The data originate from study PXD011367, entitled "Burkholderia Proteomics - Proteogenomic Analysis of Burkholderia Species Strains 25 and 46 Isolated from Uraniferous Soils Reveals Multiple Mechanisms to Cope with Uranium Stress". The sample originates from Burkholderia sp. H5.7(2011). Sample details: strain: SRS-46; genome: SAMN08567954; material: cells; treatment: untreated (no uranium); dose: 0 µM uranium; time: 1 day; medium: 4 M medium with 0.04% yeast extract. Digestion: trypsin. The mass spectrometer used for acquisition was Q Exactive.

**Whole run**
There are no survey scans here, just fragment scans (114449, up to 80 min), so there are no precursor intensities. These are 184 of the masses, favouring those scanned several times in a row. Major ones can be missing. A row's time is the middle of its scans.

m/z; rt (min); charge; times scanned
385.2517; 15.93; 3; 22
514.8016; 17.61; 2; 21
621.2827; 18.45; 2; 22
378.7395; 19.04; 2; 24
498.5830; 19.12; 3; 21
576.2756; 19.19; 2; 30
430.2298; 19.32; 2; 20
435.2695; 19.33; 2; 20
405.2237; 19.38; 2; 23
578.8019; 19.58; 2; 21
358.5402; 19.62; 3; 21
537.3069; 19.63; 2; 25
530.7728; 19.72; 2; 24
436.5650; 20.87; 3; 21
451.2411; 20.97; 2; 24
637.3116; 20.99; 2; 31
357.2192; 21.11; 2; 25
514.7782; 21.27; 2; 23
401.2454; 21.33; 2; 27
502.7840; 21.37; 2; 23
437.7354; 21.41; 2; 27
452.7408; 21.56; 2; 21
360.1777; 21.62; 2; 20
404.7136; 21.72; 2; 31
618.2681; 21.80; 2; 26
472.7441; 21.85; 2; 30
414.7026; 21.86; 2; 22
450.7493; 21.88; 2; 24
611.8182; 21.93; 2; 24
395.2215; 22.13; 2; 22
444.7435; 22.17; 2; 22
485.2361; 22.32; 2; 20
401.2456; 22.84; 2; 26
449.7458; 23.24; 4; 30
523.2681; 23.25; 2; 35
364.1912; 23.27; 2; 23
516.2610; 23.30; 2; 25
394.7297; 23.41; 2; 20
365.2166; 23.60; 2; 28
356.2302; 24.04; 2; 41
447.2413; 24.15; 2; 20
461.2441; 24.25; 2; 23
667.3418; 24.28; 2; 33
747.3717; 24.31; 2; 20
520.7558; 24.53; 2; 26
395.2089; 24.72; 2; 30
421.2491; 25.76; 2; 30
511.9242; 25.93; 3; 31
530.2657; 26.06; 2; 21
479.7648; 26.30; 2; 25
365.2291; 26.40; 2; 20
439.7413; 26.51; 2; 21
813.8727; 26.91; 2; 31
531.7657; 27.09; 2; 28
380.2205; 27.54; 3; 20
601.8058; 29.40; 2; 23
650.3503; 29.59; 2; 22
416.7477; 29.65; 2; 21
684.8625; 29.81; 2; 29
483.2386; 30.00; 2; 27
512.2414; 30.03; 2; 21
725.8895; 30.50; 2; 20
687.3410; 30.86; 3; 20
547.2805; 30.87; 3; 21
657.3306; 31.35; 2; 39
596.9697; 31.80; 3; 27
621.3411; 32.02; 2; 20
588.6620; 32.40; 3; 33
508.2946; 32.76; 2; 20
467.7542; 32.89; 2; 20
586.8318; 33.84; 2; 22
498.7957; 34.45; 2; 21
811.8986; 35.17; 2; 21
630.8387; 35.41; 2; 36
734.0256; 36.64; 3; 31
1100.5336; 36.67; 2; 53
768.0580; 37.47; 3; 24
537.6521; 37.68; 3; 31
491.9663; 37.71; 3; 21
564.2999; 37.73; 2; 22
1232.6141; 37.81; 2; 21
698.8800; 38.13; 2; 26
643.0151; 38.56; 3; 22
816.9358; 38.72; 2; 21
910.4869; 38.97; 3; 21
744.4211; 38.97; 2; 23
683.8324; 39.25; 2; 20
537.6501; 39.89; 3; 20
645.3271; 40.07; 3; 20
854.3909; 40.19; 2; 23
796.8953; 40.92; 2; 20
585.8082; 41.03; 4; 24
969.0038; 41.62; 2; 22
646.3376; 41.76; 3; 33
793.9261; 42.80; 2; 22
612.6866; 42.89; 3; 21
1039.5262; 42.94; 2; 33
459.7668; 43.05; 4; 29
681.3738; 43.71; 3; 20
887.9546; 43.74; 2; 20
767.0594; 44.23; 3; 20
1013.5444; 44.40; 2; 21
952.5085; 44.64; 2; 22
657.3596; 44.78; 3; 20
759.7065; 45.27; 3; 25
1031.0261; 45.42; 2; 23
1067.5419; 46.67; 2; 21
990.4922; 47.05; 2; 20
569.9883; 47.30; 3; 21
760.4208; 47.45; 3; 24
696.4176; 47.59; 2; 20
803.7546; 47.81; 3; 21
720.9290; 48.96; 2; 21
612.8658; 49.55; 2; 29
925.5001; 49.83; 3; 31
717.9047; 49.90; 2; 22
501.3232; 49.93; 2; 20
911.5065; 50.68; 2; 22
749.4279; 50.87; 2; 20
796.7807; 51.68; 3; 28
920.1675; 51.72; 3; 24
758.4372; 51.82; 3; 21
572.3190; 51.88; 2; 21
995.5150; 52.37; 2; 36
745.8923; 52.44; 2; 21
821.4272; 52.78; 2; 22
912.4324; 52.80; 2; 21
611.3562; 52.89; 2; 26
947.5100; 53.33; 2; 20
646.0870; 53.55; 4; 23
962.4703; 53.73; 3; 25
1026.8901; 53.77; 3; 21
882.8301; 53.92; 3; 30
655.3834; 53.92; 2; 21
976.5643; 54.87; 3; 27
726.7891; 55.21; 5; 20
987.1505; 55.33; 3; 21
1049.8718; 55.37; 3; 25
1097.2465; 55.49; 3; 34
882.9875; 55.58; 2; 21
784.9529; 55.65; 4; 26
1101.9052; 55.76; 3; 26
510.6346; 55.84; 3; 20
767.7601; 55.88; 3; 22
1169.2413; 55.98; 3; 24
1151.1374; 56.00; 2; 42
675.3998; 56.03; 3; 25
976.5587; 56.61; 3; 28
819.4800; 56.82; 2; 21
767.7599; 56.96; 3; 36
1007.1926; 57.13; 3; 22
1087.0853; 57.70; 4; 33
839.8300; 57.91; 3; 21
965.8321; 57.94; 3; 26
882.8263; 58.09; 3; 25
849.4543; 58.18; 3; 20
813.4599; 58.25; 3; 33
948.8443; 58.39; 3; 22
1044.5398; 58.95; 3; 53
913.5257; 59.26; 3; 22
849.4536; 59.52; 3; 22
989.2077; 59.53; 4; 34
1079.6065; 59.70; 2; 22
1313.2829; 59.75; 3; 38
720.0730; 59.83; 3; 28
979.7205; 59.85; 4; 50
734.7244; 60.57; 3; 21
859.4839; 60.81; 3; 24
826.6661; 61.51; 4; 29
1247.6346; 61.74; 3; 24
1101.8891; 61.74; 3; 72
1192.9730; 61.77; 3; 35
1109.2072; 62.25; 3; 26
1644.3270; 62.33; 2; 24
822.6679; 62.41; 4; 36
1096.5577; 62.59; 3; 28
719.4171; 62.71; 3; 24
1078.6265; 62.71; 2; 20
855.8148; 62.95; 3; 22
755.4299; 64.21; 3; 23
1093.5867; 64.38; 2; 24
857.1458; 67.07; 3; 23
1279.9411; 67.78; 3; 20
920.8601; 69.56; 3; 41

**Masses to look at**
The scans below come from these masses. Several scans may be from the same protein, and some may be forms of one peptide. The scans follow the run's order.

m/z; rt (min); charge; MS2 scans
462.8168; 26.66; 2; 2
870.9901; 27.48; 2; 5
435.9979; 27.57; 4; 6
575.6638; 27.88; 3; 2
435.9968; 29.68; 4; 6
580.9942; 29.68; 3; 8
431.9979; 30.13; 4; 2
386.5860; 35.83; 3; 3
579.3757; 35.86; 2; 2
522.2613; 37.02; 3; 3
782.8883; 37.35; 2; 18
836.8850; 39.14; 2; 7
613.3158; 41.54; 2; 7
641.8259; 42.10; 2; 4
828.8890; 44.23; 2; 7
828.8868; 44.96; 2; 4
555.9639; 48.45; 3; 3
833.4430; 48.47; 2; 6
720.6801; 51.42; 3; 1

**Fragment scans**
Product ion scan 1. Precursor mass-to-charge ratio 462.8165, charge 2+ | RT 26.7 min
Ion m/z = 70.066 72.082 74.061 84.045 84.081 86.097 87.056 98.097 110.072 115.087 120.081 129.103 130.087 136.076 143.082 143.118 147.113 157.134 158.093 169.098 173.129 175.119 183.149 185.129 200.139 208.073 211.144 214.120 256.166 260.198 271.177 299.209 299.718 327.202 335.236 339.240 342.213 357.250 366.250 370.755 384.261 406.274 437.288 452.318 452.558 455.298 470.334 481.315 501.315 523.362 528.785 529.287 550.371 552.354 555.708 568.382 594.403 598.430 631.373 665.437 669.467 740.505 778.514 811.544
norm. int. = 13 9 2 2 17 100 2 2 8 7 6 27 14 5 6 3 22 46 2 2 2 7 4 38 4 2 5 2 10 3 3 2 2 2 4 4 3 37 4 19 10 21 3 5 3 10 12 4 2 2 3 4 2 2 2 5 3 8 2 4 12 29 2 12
Possible sequences:
- LAAAKLPLK, near certain
From: Large ribosomal subunit protein uL16 (rplP, A0A102J076, Burkholderia ubonensis)
Peak assignments: y1 at 147.113 | y2 at 260.198 | y3 at 357.250 | y4 at 470.334 | y5 at 598.430 | y5++ at 299.718 | y6 at 669.467 | y6++ at 335.236 | y7 at 740.505 | y7++ at 370.755 | y8 at 811.544 | y8++ at 406.274 | b2 at 185.129 | b3 at 256.166 | b4 at 327.202 | b5 at 455.298 | b6 at 568.382 | b7 at 665.437 | b8 at 778.514 | y1-H2O at 129.103 | y1-NH3 at 130.087 | y3-H2O at 339.240 | b5-H2O at 437.288 | b6-H2O at 550.371 | a2 at 157.134 | a4 at 299.209 | int(AA-CO) at 115.087 | int(AA) at 143.082 | int(LP-CO) at 183.149 | int(AK) at 200.139 | int(LP) at 211.144 | int(AAA) at 214.120 | int(AAK) at 271.177 | int(AAAK) at 342.213 | int(AAKL) at 384.261 | imm. P at 70.066 | imm. K-NH3 at 84.081 | imm. L/I at 86.097

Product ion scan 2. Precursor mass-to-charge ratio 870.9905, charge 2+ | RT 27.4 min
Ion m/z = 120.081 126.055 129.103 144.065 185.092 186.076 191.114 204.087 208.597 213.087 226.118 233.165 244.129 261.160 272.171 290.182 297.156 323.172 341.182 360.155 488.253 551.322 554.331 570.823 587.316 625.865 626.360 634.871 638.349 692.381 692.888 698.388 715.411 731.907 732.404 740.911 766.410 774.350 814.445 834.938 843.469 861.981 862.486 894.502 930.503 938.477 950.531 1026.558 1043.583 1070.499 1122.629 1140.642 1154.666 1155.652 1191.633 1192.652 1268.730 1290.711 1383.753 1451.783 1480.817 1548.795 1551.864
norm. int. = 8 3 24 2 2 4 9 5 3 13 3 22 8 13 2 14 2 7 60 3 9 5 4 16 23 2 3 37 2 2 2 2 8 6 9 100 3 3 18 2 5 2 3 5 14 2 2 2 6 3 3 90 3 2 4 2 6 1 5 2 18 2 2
Possible sequences: not identified

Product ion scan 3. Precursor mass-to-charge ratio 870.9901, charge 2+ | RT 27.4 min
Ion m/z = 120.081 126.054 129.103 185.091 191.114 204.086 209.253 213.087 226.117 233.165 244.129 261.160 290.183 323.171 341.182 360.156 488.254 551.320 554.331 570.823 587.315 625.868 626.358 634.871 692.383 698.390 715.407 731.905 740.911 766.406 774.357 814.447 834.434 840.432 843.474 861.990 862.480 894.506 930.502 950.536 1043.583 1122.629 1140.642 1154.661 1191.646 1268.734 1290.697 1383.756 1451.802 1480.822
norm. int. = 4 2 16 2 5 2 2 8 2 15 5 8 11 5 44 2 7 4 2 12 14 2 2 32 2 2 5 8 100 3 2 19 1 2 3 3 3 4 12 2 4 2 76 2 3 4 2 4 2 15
Possible sequences: unknown

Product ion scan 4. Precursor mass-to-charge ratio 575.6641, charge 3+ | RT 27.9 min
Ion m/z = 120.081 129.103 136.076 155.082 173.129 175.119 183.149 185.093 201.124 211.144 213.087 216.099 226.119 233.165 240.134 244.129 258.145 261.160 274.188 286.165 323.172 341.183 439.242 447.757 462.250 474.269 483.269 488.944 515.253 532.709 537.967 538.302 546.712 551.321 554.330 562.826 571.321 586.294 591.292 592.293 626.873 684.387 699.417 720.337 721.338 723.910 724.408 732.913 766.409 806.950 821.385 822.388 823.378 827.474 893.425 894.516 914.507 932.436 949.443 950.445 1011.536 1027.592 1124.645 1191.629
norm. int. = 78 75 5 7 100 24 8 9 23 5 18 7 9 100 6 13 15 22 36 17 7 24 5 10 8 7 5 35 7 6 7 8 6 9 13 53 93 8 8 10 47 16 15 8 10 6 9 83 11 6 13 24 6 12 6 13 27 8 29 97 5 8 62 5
Possible sequences:
- IFPDKPISQKPAEVR, near certain
From: Large ribosomal subunit protein uL16 (rplP, A0A102J076, Burkholderia ubonensis)
Peak assignments: y1 at 175.119 | y2 at 274.188 | y4 at 474.269 | y5 at 571.321 | y5++ at 286.165 | y6 at 699.417 | y7 at 827.474 | y8 at 914.507 | y9 at 1027.592 | y10 at 1124.645 | y10++ at 562.826 | y11++ at 626.873 | y12++ at 684.387 | y13++ at 732.913 | y13+++ at 488.944 | y14+++ at 537.967 | b2 at 261.160 | y13-H2O++ at 723.910 | b6-NH3++ at 341.183 | a2 at 233.165 | int(IS-CO) at 173.129 | int(PI-CO) at 183.149 | int(PD-CO) at 185.093 | int(IS) at 201.124 | int(PI) at 211.144 | int(PD) at 213.087 | int(SQ) at 216.099 | int(DK) at 244.129 | int(PDKPI) at 551.321 | int(PISQK) at 554.330 | imm. F at 120.081 | y14+++ isotope at 538.302 | y13-H2O++ isotope at 724.408

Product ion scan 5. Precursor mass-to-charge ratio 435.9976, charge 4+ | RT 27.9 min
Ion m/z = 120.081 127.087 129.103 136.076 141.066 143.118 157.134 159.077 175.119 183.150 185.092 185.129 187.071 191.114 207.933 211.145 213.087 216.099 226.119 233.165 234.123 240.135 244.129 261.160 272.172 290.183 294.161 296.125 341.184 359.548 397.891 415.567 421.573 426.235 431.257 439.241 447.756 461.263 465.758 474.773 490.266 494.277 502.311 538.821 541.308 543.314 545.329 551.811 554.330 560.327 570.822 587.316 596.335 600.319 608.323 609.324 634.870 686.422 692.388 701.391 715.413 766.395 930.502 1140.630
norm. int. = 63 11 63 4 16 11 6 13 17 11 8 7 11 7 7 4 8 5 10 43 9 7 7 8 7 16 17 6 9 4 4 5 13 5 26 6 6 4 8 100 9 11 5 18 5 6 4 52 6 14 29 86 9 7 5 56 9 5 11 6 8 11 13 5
Possible sequences: no reliable match

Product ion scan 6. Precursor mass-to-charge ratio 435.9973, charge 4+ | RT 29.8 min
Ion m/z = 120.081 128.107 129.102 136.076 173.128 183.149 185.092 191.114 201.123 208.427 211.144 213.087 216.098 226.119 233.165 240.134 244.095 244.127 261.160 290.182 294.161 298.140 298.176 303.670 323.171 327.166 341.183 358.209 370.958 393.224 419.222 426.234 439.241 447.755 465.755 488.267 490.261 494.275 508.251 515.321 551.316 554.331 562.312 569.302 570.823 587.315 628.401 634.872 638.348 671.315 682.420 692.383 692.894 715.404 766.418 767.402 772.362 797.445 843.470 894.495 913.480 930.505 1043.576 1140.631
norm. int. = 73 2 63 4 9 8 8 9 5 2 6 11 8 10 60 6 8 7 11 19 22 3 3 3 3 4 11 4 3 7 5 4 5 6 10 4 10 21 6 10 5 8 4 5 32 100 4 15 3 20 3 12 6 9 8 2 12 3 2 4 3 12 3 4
Possible sequences: no reliable match

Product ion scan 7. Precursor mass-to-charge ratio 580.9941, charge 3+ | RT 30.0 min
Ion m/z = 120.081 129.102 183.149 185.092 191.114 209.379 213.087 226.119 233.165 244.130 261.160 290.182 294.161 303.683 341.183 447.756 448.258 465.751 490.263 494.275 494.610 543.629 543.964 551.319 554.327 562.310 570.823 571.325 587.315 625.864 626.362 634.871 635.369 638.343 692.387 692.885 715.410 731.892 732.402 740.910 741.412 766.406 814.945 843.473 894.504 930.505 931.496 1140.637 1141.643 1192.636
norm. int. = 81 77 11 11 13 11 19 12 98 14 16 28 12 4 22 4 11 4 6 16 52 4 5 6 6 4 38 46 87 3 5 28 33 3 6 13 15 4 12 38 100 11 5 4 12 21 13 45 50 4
Possible sequences: unidentified

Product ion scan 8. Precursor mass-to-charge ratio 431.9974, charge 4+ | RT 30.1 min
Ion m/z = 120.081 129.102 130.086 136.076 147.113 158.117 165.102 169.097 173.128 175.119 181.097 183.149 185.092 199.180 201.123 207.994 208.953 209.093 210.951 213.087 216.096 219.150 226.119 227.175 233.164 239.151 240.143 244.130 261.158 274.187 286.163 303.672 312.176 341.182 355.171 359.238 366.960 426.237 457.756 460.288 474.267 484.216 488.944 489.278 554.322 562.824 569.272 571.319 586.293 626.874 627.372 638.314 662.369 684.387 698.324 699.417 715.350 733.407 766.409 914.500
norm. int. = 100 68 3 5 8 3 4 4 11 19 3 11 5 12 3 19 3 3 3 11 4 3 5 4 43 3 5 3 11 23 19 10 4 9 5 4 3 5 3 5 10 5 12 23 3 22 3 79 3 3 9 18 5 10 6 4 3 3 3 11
Same neutral mass as scan 4, at another charge, but 2 min later. Shared peaks include scan 4's y5, y5++, y6, y8, y10++, y11++, y12++ and y13+++.
Possible sequences:
- IFPDKPISQKPAEVR, near certain
From: Large ribosomal subunit protein uL16 (rplP, A0A102J076, Burkholderia ubonensis)
Peak assignments: y1 at 175.119 | y2 at 274.187 | y4 at 474.267 | y5 at 571.319 | y5++ at 286.163 | y6 at 699.417 | y8 at 914.500 | y8++ at 457.756 | y10++ at 562.824 | y11++ at 626.874 | y12++ at 684.387 | y13+++ at 488.944 | y13++++ at 366.960 | b2 at 261.158 | b6-NH3++ at 341.182 | a2 at 233.164 | int(PA) at 169.097 | int(IS-CO) at 173.128 | int(PD-CO) at 185.092 | int(IS) at 201.123 | int(PD) at 213.087 | int(SQ) at 216.096 | int(DK) at 244.130 | int(PISQ) at 426.237 | imm. F at 120.081

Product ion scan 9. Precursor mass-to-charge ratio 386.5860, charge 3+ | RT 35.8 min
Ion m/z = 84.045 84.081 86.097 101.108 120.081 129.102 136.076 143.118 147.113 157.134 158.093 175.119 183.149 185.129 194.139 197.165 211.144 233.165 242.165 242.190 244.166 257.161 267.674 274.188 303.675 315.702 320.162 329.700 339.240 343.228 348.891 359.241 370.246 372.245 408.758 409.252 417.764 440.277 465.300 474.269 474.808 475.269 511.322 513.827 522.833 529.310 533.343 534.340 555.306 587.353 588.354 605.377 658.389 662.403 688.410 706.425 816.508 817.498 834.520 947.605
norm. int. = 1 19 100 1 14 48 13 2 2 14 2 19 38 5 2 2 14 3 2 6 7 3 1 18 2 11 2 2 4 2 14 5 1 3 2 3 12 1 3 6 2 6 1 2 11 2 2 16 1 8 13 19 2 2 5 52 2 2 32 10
Possible sequences:
- LPLKTAFIVR, near certain
From: Large ribosomal subunit protein uL16 (rplP, A0A102J076, Burkholderia ubonensis)
Peak assignments: y1 at 175.119 | y2 at 274.188 | y3++ at 194.139 | y4 at 534.340 | y4++ at 267.674 | y5 at 605.377 | y6 at 706.425 | y7 at 834.520 | y7++ at 417.764 | y8 at 947.605 | y9++ at 522.833 | y9+++ at 348.891 | b2 at 211.144 | y1-NH3 at 158.093 | y2-NH3 at 257.161 | y3-NH3 at 370.246 | y5-NH3 at 588.354 | y6-H2O at 688.410 | y7-H2O at 816.508 | y7-NH3 at 817.498 | y7-H2O++ at 408.758 | y7-NH3++ at 409.252 | y8-H2O++ at 465.300 | y9-H2O++ at 513.827 | a2 at 183.149 | int(TAF) at 320.162 | int(PLK) at 339.240 | int(PLKTA) at 511.322 | int(PLKTAF) at 658.389 | imm. K-NH3 at 84.081 | imm. L/I at 86.097 | imm. K at 101.108 | imm. F at 120.081

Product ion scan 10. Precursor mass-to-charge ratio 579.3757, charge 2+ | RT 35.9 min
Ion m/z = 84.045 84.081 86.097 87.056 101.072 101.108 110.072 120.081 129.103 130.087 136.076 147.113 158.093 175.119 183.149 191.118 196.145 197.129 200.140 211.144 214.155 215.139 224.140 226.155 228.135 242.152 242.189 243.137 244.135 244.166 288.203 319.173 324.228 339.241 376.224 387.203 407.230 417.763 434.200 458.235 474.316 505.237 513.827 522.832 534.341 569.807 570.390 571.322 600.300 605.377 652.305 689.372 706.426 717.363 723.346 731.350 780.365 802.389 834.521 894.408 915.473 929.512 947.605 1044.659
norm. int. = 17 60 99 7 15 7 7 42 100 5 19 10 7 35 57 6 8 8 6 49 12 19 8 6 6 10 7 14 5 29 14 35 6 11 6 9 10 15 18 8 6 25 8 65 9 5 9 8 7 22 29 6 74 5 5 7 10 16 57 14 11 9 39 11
The same neutral mass as scan 9, at another charge and at about the same time. The peaks in common include that scan's y1, y4, y5, y6, y7, y7++, y8 and y9++.
Possible sequences:
- LPLKTAFIVR, near certain
From: Large ribosomal subunit protein uL16 (rplP, A0A102J076, Burkholderia ubonensis)
Peak assignments: y1 at 175.119 | y4 at 534.341 | y5 at 605.377 | y6 at 706.426 | y7 at 834.521 | y7++ at 417.763 | y8 at 947.605 | y9 at 1044.659 | y9++ at 522.832 | b2 at 211.144 | b3 at 324.228 | y1-NH3 at 158.093 | y9-H2O++ at 513.827 | a2 at 183.149 | int(LK) at 242.189 | int(PLK) at 339.241 | imm. K-NH3 at 84.081 | imm. L/I at 86.097 | imm. K at 101.108 | imm. F at 120.081
Likely co-fragmented peptide: LESGVNLQNGAFADSGR, charge 3, m/z 578.95; its peaks: b2 at 243.137 | y3 at 319.173 | y4 at 434.200 | y5 at 505.237 | b6 at 600.300 | y6 at 652.305 | y7 at 723.346 | y8 at 780.365 | y9 at 894.408

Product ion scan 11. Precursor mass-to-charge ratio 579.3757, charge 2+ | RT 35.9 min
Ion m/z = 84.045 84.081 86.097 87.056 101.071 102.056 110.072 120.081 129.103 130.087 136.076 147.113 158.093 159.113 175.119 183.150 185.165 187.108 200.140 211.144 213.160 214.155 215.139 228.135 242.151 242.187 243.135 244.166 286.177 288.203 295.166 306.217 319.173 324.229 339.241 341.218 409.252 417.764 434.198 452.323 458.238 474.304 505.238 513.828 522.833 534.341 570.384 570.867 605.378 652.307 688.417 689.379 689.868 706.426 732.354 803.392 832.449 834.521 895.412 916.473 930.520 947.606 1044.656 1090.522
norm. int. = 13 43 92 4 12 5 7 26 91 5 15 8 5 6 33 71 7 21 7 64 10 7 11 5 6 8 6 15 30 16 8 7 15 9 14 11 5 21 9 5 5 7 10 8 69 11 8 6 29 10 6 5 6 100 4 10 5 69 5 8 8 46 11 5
The same precursor as scan 10 and at about the same time. The peaks in common include that scan's y4, y5, y6, y7, y7++, y8, y9 and y9++.
Possible sequences:
- LPLKTAFIVR, near certain
From: Large ribosomal subunit protein uL16 (rplP, A0A102J076, Burkholderia ubonensis)
Peak assignments: y1 at 175.119 | y4 at 534.341 | y5 at 605.378 | y6 at 706.426 | y7 at 834.521 | y7++ at 417.764 | y8 at 947.606 | y8++ at 474.304 | y9 at 1044.656 | y9++ at 522.833 | b2 at 211.144 | b3 at 324.229 | b4 at 452.323 | y1-NH3 at 158.093 | y6-H2O at 688.417 | y7-NH3++ at 409.252 | y9-H2O++ at 513.828 | b3-H2O at 306.217 | a2 at 183.150 | parent-NH3++ at 570.867 | int(IV-CO) at 185.165 | int(IV) at 213.160 | int(LK) at 242.187 | int(PLK) at 339.241 | imm. K-NH3 at 84.081 | imm. L/I at 86.097 | imm. F at 120.081
Likely co-fragmented peptide: LESGVNLQNGAFADSGR, charge 3, m/z 578.95; its peaks: b2 at 243.135 | y3 at 319.173 | y4 at 434.198 | y5 at 505.238 | y6 at 652.307

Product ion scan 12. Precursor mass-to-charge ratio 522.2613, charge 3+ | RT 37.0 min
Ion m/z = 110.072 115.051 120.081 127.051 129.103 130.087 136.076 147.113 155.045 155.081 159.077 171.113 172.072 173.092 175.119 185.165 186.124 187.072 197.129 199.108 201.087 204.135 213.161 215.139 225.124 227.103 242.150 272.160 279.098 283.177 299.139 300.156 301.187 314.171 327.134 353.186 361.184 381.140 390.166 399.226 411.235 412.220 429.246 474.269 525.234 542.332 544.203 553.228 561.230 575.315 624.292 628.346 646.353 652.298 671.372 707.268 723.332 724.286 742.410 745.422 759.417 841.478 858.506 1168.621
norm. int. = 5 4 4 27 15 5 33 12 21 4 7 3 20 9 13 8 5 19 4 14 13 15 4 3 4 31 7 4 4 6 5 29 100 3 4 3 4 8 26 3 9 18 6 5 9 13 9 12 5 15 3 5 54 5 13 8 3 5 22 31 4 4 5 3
Possible sequences:
- GNPEYYVAEIQPGK, near certain
From: Large ribosomal subunit protein uL16 (rplP, A0A102J076, Burkholderia ubonensis)
Peak assignments: y1 at 147.113 | y2 at 204.135 | y3 at 301.187 | y4 at 429.246 | y5 at 542.332 | y6 at 671.372 | y7 at 742.410 | y8 at 841.478 | b2 at 172.072 | b5 at 561.230 | y1-H2O at 129.103 | y1-NH3 at 130.087 | y2-H2O at 186.124 | y3-H2O at 283.177 | y4-H2O at 411.235 | y4-NH3 at 412.220 | b2-NH3 at 155.045 | b4-NH3 at 381.140 | b5-NH3 at 544.203 | b6-NH3 at 707.268 | int(PG) at 155.081 | int(VA) at 171.113 | int(AE-CO) at 173.092 | int(PE-CO) at 199.108 | int(AE) at 201.087 | int(PE) at 227.103 | int(IQ) at 242.150 | int(YY-CO) at 299.139 | int(VAE) at 300.156 | int(AEI) at 314.171 | int(YY) at 327.134 | int(PEY) at 390.166 | int(PEYY) at 553.228 | int(PEYYV) at 652.298 | int(PEYYVA) at 723.332 | imm. Y at 136.076

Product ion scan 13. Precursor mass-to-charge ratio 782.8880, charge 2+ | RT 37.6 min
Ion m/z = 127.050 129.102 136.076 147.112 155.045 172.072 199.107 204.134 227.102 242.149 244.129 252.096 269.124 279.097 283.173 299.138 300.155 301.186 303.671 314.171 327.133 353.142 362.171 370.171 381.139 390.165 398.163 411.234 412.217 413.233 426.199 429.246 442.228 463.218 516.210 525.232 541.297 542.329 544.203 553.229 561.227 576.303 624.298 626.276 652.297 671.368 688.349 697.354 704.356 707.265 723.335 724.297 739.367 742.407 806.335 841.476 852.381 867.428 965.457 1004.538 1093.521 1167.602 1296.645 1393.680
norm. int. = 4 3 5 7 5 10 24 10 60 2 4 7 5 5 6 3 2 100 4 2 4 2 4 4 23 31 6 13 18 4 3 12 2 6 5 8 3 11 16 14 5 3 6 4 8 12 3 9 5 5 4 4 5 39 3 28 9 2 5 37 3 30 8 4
The same neutral mass as scan 12, in a different charge state. Recurring here: that scan's y1, y2, y3, y4, y5, y6, y7 and y8.
Possible sequences:
- GNPEYYVAEIQPGK, near certain
From: Large ribosomal subunit protein uL16 (rplP, A0A102J076, Burkholderia ubonensis)
Peak assignments: y1 at 147.112 | y2 at 204.134 | y3 at 301.186 | y4 at 429.246 | y5 at 542.329 | y6 at 671.368 | y7 at 742.407 | y8 at 841.476 | y9 at 1004.538 | y10 at 1167.602 | y11 at 1296.645 | y12++ at 697.354 | b2 at 172.072 | b3 at 269.124 | b4 at 398.163 | b5 at 561.227 | b6 at 724.297 | y1-H2O at 129.102 | y3-H2O at 283.173 | y4-H2O at 411.234 | y4-NH3 at 412.217 | y12-H2O++ at 688.349 | b2-NH3 at 155.045 | b3-NH3 at 252.096 | b4-NH3 at 381.139 | b5-NH3 at 544.203 | b6-NH3 at 707.265 | b7-NH3 at 806.335 | a4 at 370.171 | int(PE-CO) at 199.107 | int(PE) at 227.102 | int(IQ) at 242.149 | int(YY-CO) at 299.138 | int(VAE) at 300.155 | int(AEI) at 314.171 | int(YY) at 327.133 | int(PEY) at 390.165 | int(YYV) at 426.199 | int(AEIQ) at 442.228 | int(YVAE) at 463.218 | int(PEYY) at 553.229 | int(PEYYV) at 652.297 | int(PEYYVA) at 723.335 | imm. Y at 136.076

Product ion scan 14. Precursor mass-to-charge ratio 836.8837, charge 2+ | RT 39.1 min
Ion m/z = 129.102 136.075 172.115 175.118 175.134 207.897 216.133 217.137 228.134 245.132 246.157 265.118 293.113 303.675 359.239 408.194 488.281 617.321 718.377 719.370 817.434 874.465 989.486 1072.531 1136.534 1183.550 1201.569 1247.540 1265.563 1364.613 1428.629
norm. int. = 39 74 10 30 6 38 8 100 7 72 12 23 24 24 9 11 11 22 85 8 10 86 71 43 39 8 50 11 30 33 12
Possible sequences:
- MLYEM(ox)DGVTEELAR, near certain
From: Large ribosomal subunit protein uL16 (rplP, A0A102J076, Burkholderia ubonensis)
Peak assignments: y1 at 175.118 | y2 at 246.157 | y3 at 359.239 | y4 at 488.281 | y5 at 617.321 | y6 at 718.377 | y7 at 817.434 | y8 at 874.465 | y9 at 989.486 | y10 at 1136.534 | y11 at 1265.563 | y12 at 1428.629 | b2 at 245.132 | b3 at 408.194 | y10-CH4SO at 1072.531 | y11-CH4SO at 1201.569 | y11-H2O at 1247.540 | a2 at 217.137 | int(YE-CO) at 265.118 | int(YE) at 293.113 | imm. Y at 136.075

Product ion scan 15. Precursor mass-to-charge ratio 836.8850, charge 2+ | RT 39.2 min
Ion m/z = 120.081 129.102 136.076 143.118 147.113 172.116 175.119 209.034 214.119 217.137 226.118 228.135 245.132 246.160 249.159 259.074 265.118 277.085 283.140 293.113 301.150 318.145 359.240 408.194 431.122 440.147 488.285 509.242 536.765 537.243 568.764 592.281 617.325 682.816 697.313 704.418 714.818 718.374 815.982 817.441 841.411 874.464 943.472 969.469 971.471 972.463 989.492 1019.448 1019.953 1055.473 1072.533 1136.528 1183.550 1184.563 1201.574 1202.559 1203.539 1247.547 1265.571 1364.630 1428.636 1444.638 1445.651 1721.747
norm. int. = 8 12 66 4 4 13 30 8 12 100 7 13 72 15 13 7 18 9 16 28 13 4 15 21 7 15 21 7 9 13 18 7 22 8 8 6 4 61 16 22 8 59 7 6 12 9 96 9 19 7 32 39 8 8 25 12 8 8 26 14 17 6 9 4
The same precursor as scan 14 and at about the same time. The peaks in common include that scan's y5, y6, y7, y8, y9, y10, y11 and y12.
Possible sequences:
- MLYEM(ox)DGVTEELAR, near certain
From: Large ribosomal subunit protein uL16 (rplP, A0A102J076, Burkholderia ubonensis)
Peak assignments: y1 at 175.119 | y2 at 246.160 | y3 at 359.240 | y4 at 488.285 | y5 at 617.325 | y6 at 718.374 | y7 at 817.441 | y8 at 874.464 | y9 at 989.492 | y10 at 1136.528 | y10++ at 568.764 | y11 at 1265.571 | y12 at 1428.636 | y12++ at 714.818 | b2 at 245.132 | b3 at 408.194 | b4 at 537.243 | y9-H2O at 971.471 | y9-NH3 at 972.463 | y10-CH4SO at 1072.533 | y10-CH4SO++ at 536.765 | y11-CH4SO at 1201.574 | y12-CH4SO at 1364.630 | a2 at 217.137 | a4 at 509.242 | int(EM(ox)-H2O) at 259.074 | int(YE-CO) at 265.118 | int(EM(ox)) at 277.085 | int(YE) at 293.113 | int(YEM(ox)) at 440.147 | imm. Y at 136.076

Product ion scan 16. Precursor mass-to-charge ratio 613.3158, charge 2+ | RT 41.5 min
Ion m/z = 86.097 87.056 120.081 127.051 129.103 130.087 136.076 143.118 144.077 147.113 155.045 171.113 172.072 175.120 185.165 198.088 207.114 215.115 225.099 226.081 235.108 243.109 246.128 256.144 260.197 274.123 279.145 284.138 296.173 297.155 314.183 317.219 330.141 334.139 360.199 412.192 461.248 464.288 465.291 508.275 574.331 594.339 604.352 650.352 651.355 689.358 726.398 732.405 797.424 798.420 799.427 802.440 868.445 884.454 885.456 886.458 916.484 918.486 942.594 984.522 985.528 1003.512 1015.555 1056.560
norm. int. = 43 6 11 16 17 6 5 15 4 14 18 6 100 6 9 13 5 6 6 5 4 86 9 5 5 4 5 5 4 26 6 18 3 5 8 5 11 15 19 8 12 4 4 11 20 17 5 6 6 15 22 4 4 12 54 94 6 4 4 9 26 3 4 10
Possible sequences:
- GNAVSFGEFGLK, near certain
From: Large ribosomal subunit protein uL16 (rplP, A0A102J076, Burkholderia ubonensis)
Peak assignments: y1 at 147.113 | y2 at 260.197 | y3 at 317.219 | y4 at 464.288 | y6 at 650.352 | y7 at 797.424 | y8 at 884.454 | b2 at 172.072 | b3 at 243.109 | y1-H2O at 129.103 | y1-NH3 at 130.087 | b2-NH3 at 155.045 | b3-H2O at 225.099 | b3-NH3 at 226.081 | a2 at 144.077 | a3 at 215.115 | int(FGE) at 334.139 | imm. L/I at 86.097 | imm. N at 87.056 | imm. F at 120.081

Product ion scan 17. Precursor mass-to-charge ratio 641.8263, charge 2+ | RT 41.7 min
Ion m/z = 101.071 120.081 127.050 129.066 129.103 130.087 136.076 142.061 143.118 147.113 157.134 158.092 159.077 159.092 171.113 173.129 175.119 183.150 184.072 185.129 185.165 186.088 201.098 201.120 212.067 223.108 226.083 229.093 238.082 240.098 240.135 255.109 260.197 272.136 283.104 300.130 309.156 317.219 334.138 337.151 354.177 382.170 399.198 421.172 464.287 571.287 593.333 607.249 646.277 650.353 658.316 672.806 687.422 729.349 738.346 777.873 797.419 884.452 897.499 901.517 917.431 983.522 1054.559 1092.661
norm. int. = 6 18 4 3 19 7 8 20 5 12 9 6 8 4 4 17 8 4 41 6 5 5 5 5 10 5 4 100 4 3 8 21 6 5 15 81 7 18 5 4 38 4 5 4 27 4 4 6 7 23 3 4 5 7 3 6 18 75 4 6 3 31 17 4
Against scan 16, the neutral mass is about 57.02 Da heavier. Shared peaks include that scan's y1, y2, y3, y4, y6, y7 and y8. Moved by the same mass: scan 16's b2 to 229.093, b3 to 300.130.
Possible sequences:
- (cam)-GNAVSFGEFGLK, toss-up
From: Large ribosomal subunit protein uL16 (rplP, A0A102J076, Burkholderia ubonensis), if the peptide is right
Peak assignments: y1 at 147.113 | y2 at 260.197 | y3 at 317.219 | y4 at 464.287 | y5 at 593.333 | y6 at 650.353 | y7 at 797.419 | y8 at 884.452 | y9 at 983.522 | y10 at 1054.559 | b2 at 229.093 | b3 at 300.130 | b4 at 399.198 | y1-H2O at 129.103 | y1-NH3 at 130.087 | b2-NH3 at 212.067 | b3-NH3 at 283.104 | b4-NH3 at 382.170 | a2 at 201.098 | a3 at 272.136 | int(AV-CO) at 143.118 | int(NA-CO) at 158.092 | int(AV) at 171.113 | int(NA) at 186.088 | int(FGE) at 334.138 | int(SFGE) at 421.172 | imm. F at 120.081

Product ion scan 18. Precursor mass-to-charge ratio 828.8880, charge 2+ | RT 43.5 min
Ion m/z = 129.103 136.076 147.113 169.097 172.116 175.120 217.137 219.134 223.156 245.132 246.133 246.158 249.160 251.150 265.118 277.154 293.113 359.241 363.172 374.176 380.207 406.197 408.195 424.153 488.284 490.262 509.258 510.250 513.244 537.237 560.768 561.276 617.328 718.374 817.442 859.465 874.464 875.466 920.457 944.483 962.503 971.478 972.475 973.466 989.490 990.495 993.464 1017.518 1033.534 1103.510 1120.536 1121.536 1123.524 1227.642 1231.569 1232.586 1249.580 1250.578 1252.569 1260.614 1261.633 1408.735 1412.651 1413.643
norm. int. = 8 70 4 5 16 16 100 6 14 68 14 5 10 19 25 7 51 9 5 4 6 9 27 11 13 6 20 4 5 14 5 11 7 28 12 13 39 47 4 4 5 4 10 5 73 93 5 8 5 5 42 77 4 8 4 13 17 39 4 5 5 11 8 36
Against scan 14, the neutral mass is about 15.99 Da lighter. Recurring here: scan 14's y2, y3, y4, y5, y6, y7, y8 and y9. Shifted by that mass: that scan's y10 to 1120.536, y11 to 1249.580, y12 to 1412.651.
Possible sequences:
- MLYEMDGVTEELAR, near certain
From: Large ribosomal subunit protein uL16 (rplP, A0A102J076, Burkholderia ubonensis)
Peak assignments: y1 at 175.120 | y2 at 246.158 | y3 at 359.241 | y4 at 488.284 | y5 at 617.328 | y6 at 718.374 | y7 at 817.442 | y8 at 874.464 | y9 at 989.490 | y10 at 1120.536 | y10++ at 560.768 | y11 at 1249.580 | y12 at 1412.651 | b2 at 245.132 | b3 at 408.195 | b4 at 537.237 | y9-H2O at 971.478 | y9-NH3 at 972.475 | y10-NH3 at 1103.510 | y11-H2O at 1231.569 | a2 at 217.137 | int(LY-CO) at 249.160 | int(YE-CO) at 265.118 | int(LY) at 277.154 | int(YE) at 293.113 | int(LYE) at 406.197 | int(YEM) at 424.153 | imm. Y at 136.076

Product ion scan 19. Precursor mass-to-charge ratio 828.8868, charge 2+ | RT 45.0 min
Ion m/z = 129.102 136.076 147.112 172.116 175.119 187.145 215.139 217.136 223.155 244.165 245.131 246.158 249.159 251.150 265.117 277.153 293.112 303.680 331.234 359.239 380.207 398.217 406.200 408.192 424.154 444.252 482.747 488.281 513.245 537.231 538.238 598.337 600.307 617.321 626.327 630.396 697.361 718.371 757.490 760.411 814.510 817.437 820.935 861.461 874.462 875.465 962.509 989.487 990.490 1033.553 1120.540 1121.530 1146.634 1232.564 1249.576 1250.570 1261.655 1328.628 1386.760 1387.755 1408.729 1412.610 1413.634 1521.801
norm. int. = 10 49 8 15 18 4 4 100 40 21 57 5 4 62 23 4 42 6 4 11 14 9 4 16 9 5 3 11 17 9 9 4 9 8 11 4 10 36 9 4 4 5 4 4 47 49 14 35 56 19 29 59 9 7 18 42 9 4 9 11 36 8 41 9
The same precursor as scan 18. The peaks in common include scan 18's y4, y5, y6, y7, y8, y9, y10 and y11.
Possible sequences:
- MLYEMDGVTEELAR, near certain
From: Large ribosomal subunit protein uL16 (rplP, A0A102J076, Burkholderia ubonensis)
Peak assignments: y1 at 175.119 | y2 at 246.158 | y3 at 359.239 | y4 at 488.281 | y5 at 617.321 | y6 at 718.371 | y7 at 817.437 | y8 at 874.462 | y9 at 989.487 | y10 at 1120.540 | y11 at 1249.576 | y12 at 1412.610 | b2 at 245.131 | b3 at 408.192 | b4 at 537.231 | y5-NH3 at 600.307 | y11-NH3 at 1232.564 | a2 at 217.136 | int(LY-CO) at 249.159 | int(YE-CO) at 265.117 | int(LY) at 277.153 | int(YE) at 293.112 | int(LYE) at 406.200 | int(YEM) at 424.154 | imm. Y at 136.076 | y8 isotope at 875.465

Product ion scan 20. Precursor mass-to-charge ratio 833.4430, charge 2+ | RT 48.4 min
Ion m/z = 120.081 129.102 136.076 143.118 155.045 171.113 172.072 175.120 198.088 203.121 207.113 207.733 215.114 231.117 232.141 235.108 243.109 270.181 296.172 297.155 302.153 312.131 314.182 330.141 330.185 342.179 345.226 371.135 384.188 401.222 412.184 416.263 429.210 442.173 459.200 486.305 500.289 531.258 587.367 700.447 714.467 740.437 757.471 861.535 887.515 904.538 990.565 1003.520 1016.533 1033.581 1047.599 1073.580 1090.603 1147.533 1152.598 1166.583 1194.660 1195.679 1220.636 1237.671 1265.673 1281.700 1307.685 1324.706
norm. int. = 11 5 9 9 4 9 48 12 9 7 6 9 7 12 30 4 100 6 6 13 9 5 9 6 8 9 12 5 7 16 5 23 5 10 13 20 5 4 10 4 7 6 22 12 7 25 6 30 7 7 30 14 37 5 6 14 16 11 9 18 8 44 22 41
Against scan 16, the neutral mass is about 440.25 Da heavier. Shared peaks include that scan's b2 and b3. Shifted by that mass: scan 16's y1 to 587.367 (y5 here), y2 to 700.447 (y6 here), y3 to 757.471 (y7 here), y4 to 904.538 (y8 here), y6 to 1090.603 (y10 here).
Possible sequences:
- GNAVSFGEFGLK(carb)AIGR, very likely
From: Large ribosomal subunit protein uL16 (rplP, A0A102J076, Burkholderia ubonensis)
Peak assignments: y1 at 175.120 | y2 at 232.141 | y3 at 345.226 | y4 at 416.263 | y5 at 587.367 | y6 at 700.447 | y7 at 757.471 | y8 at 904.538 | y9 at 1033.581 | y10 at 1090.603 | y11 at 1237.671 | y12 at 1324.706 | b2 at 172.072 | b3 at 243.109 | b4 at 342.179 | b5 at 429.210 | y7-NH3 at 740.437 | y8-NH3 at 887.515 | y10-NH3 at 1073.580 | y11-NH3 at 1220.636 | y12-NH3 at 1307.685 | b2-NH3 at 155.045 | b5-NH3 at 412.184 | a3 at 215.114 | a4 at 314.182 | int(AV-CO) at 143.118 | int(AV) at 171.113 | int(SF-CO) at 207.113 | int(SF) at 235.108 | imm. F at 120.081

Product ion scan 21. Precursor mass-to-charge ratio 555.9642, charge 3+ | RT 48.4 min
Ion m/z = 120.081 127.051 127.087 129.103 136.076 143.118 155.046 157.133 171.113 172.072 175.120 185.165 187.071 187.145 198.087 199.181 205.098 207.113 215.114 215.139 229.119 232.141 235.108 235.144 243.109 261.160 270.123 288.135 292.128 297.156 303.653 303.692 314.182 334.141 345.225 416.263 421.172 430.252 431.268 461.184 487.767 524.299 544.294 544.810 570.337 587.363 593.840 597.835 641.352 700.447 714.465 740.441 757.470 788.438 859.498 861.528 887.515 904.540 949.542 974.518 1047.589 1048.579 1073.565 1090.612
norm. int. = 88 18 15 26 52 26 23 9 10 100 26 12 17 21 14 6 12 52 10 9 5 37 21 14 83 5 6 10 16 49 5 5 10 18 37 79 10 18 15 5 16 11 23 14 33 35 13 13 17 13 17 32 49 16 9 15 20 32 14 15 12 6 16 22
Same neutral mass and time as scan 20, whose y2, y3, y4, y5, y6, y7, y8 and y10 are here too. So this is probably the same peptide, although on its own this scan gives no match.
Possible sequences: unidentified

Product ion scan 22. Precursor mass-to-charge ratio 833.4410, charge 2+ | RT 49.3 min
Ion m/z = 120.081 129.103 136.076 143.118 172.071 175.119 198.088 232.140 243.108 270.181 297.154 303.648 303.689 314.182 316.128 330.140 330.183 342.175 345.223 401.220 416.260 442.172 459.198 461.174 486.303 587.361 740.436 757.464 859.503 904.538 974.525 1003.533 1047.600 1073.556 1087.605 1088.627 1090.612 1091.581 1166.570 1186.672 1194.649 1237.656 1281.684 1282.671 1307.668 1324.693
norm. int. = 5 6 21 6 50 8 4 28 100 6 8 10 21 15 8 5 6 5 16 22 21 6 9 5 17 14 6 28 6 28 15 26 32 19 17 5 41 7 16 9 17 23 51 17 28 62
Same precursor as scan 20. The peaks in common include scan 20's y3, y4, y5, y7, y8, y10, y11 and y12.
Possible sequences:
- GNAVSFGEFGLK(carb)AIGR, very likely
From: Large ribosomal subunit protein uL16 (rplP, A0A102J076, Burkholderia ubonensis)
Peak assignments: y1 at 175.119 | y2 at 232.140 | y3 at 345.223 | y4 at 416.260 | y5 at 587.361 | y7 at 757.464 | y8 at 904.538 | y10 at 1090.612 | y11 at 1237.656 | y12 at 1324.693 | b2 at 172.071 | b3 at 243.108 | b4 at 342.175 | y7-NH3 at 740.436 | y10-NH3 at 1073.556 | y12-NH3 at 1307.668 | a4 at 314.182 | imm. F at 120.081

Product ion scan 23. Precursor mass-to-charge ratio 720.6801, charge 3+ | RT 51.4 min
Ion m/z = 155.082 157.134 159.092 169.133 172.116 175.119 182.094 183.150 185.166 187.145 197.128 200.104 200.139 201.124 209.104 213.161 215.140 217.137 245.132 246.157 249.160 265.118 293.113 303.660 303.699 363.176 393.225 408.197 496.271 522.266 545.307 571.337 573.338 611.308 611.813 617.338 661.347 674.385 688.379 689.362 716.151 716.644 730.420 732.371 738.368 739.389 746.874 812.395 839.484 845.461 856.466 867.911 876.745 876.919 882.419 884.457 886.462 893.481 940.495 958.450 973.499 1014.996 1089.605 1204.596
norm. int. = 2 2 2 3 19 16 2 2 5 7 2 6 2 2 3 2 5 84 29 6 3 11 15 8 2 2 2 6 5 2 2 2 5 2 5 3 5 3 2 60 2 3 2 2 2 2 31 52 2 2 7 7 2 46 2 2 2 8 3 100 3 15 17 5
Against scan 18, the neutral mass is about 503.26 Da heavier. Recurring here: that scan's b2, b3 and y1. Shifted by that mass, divided by the ion's charge: that scan's y10++ to 812.395 (y14++ here).
Possible sequences:
- MLYEMDGVTEELAREAFR, near certain
From: Large ribosomal subunit protein uL16 (rplP, A0A102J076, Burkholderia ubonensis)
Peak assignments: y1 at 175.119 | y3 at 393.225 | y4 at 522.266 | y8++ at 496.271 | y12++ at 689.362 | y13++ at 746.874 | y14++ at 812.395 | y15++ at 876.919 | y16++ at 958.450 | y17++ at 1014.996 | b2 at 245.132 | b3 at 408.197 | y5-NH3 at 661.347 | y7-NH3 at 845.461 | y10-NH3 at 1204.596 | y13-NH3++ at 738.368 | y15-H2O++ at 867.911 | a2 at 217.137 | int(VT) at 201.124 | int(YE-CO) at 265.118 | int(YE) at 293.113

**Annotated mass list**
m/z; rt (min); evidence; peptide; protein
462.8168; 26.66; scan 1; LAAAKLPLK; rplP
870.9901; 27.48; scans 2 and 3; unknown; -
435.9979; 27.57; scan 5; unknown; -
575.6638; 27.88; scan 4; IFPDKPISQKPAEVR; rplP
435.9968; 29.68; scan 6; unknown; -
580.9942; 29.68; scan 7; unknown; -
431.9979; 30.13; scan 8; IFPDKPISQKPAEVR; rplP
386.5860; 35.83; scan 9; LPLKTAFIVR; rplP
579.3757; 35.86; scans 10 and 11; LPLKTAFIVR; rplP
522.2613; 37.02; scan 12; GNPEYYVAEIQPGK; rplP
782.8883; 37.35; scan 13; GNPEYYVAEIQPGK; rplP
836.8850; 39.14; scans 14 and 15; MLYEM(ox)DGVTEELAR; rplP
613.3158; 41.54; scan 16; GNAVSFGEFGLK; rplP
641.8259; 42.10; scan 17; (cam)-GNAVSFGEFGLK (uncertain); rplP, if the peptide is right
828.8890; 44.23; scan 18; MLYEMDGVTEELAR; rplP
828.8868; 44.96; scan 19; MLYEMDGVTEELAR; rplP
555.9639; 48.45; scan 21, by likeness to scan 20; GNAVSFGEFGLK(carb)AIGR; rplP
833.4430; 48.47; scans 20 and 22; GNAVSFGEFGLK(carb)AIGR; rplP
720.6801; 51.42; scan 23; MLYEMDGVTEELAREAFR; rplP

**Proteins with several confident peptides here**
- Scans 1, 4, 8, 9, 10, 11, 12, 13, 14, 15, 16, 18, 19, 20, 22 and 23: 8 peptides of Large ribosomal subunit protein uL16 (rplP, A0A102J076, Burkholderia ubonensis). These scans cover residues 24-39, 68-82 and 88-134 of its 138 residues. Scan 17 may belong here too.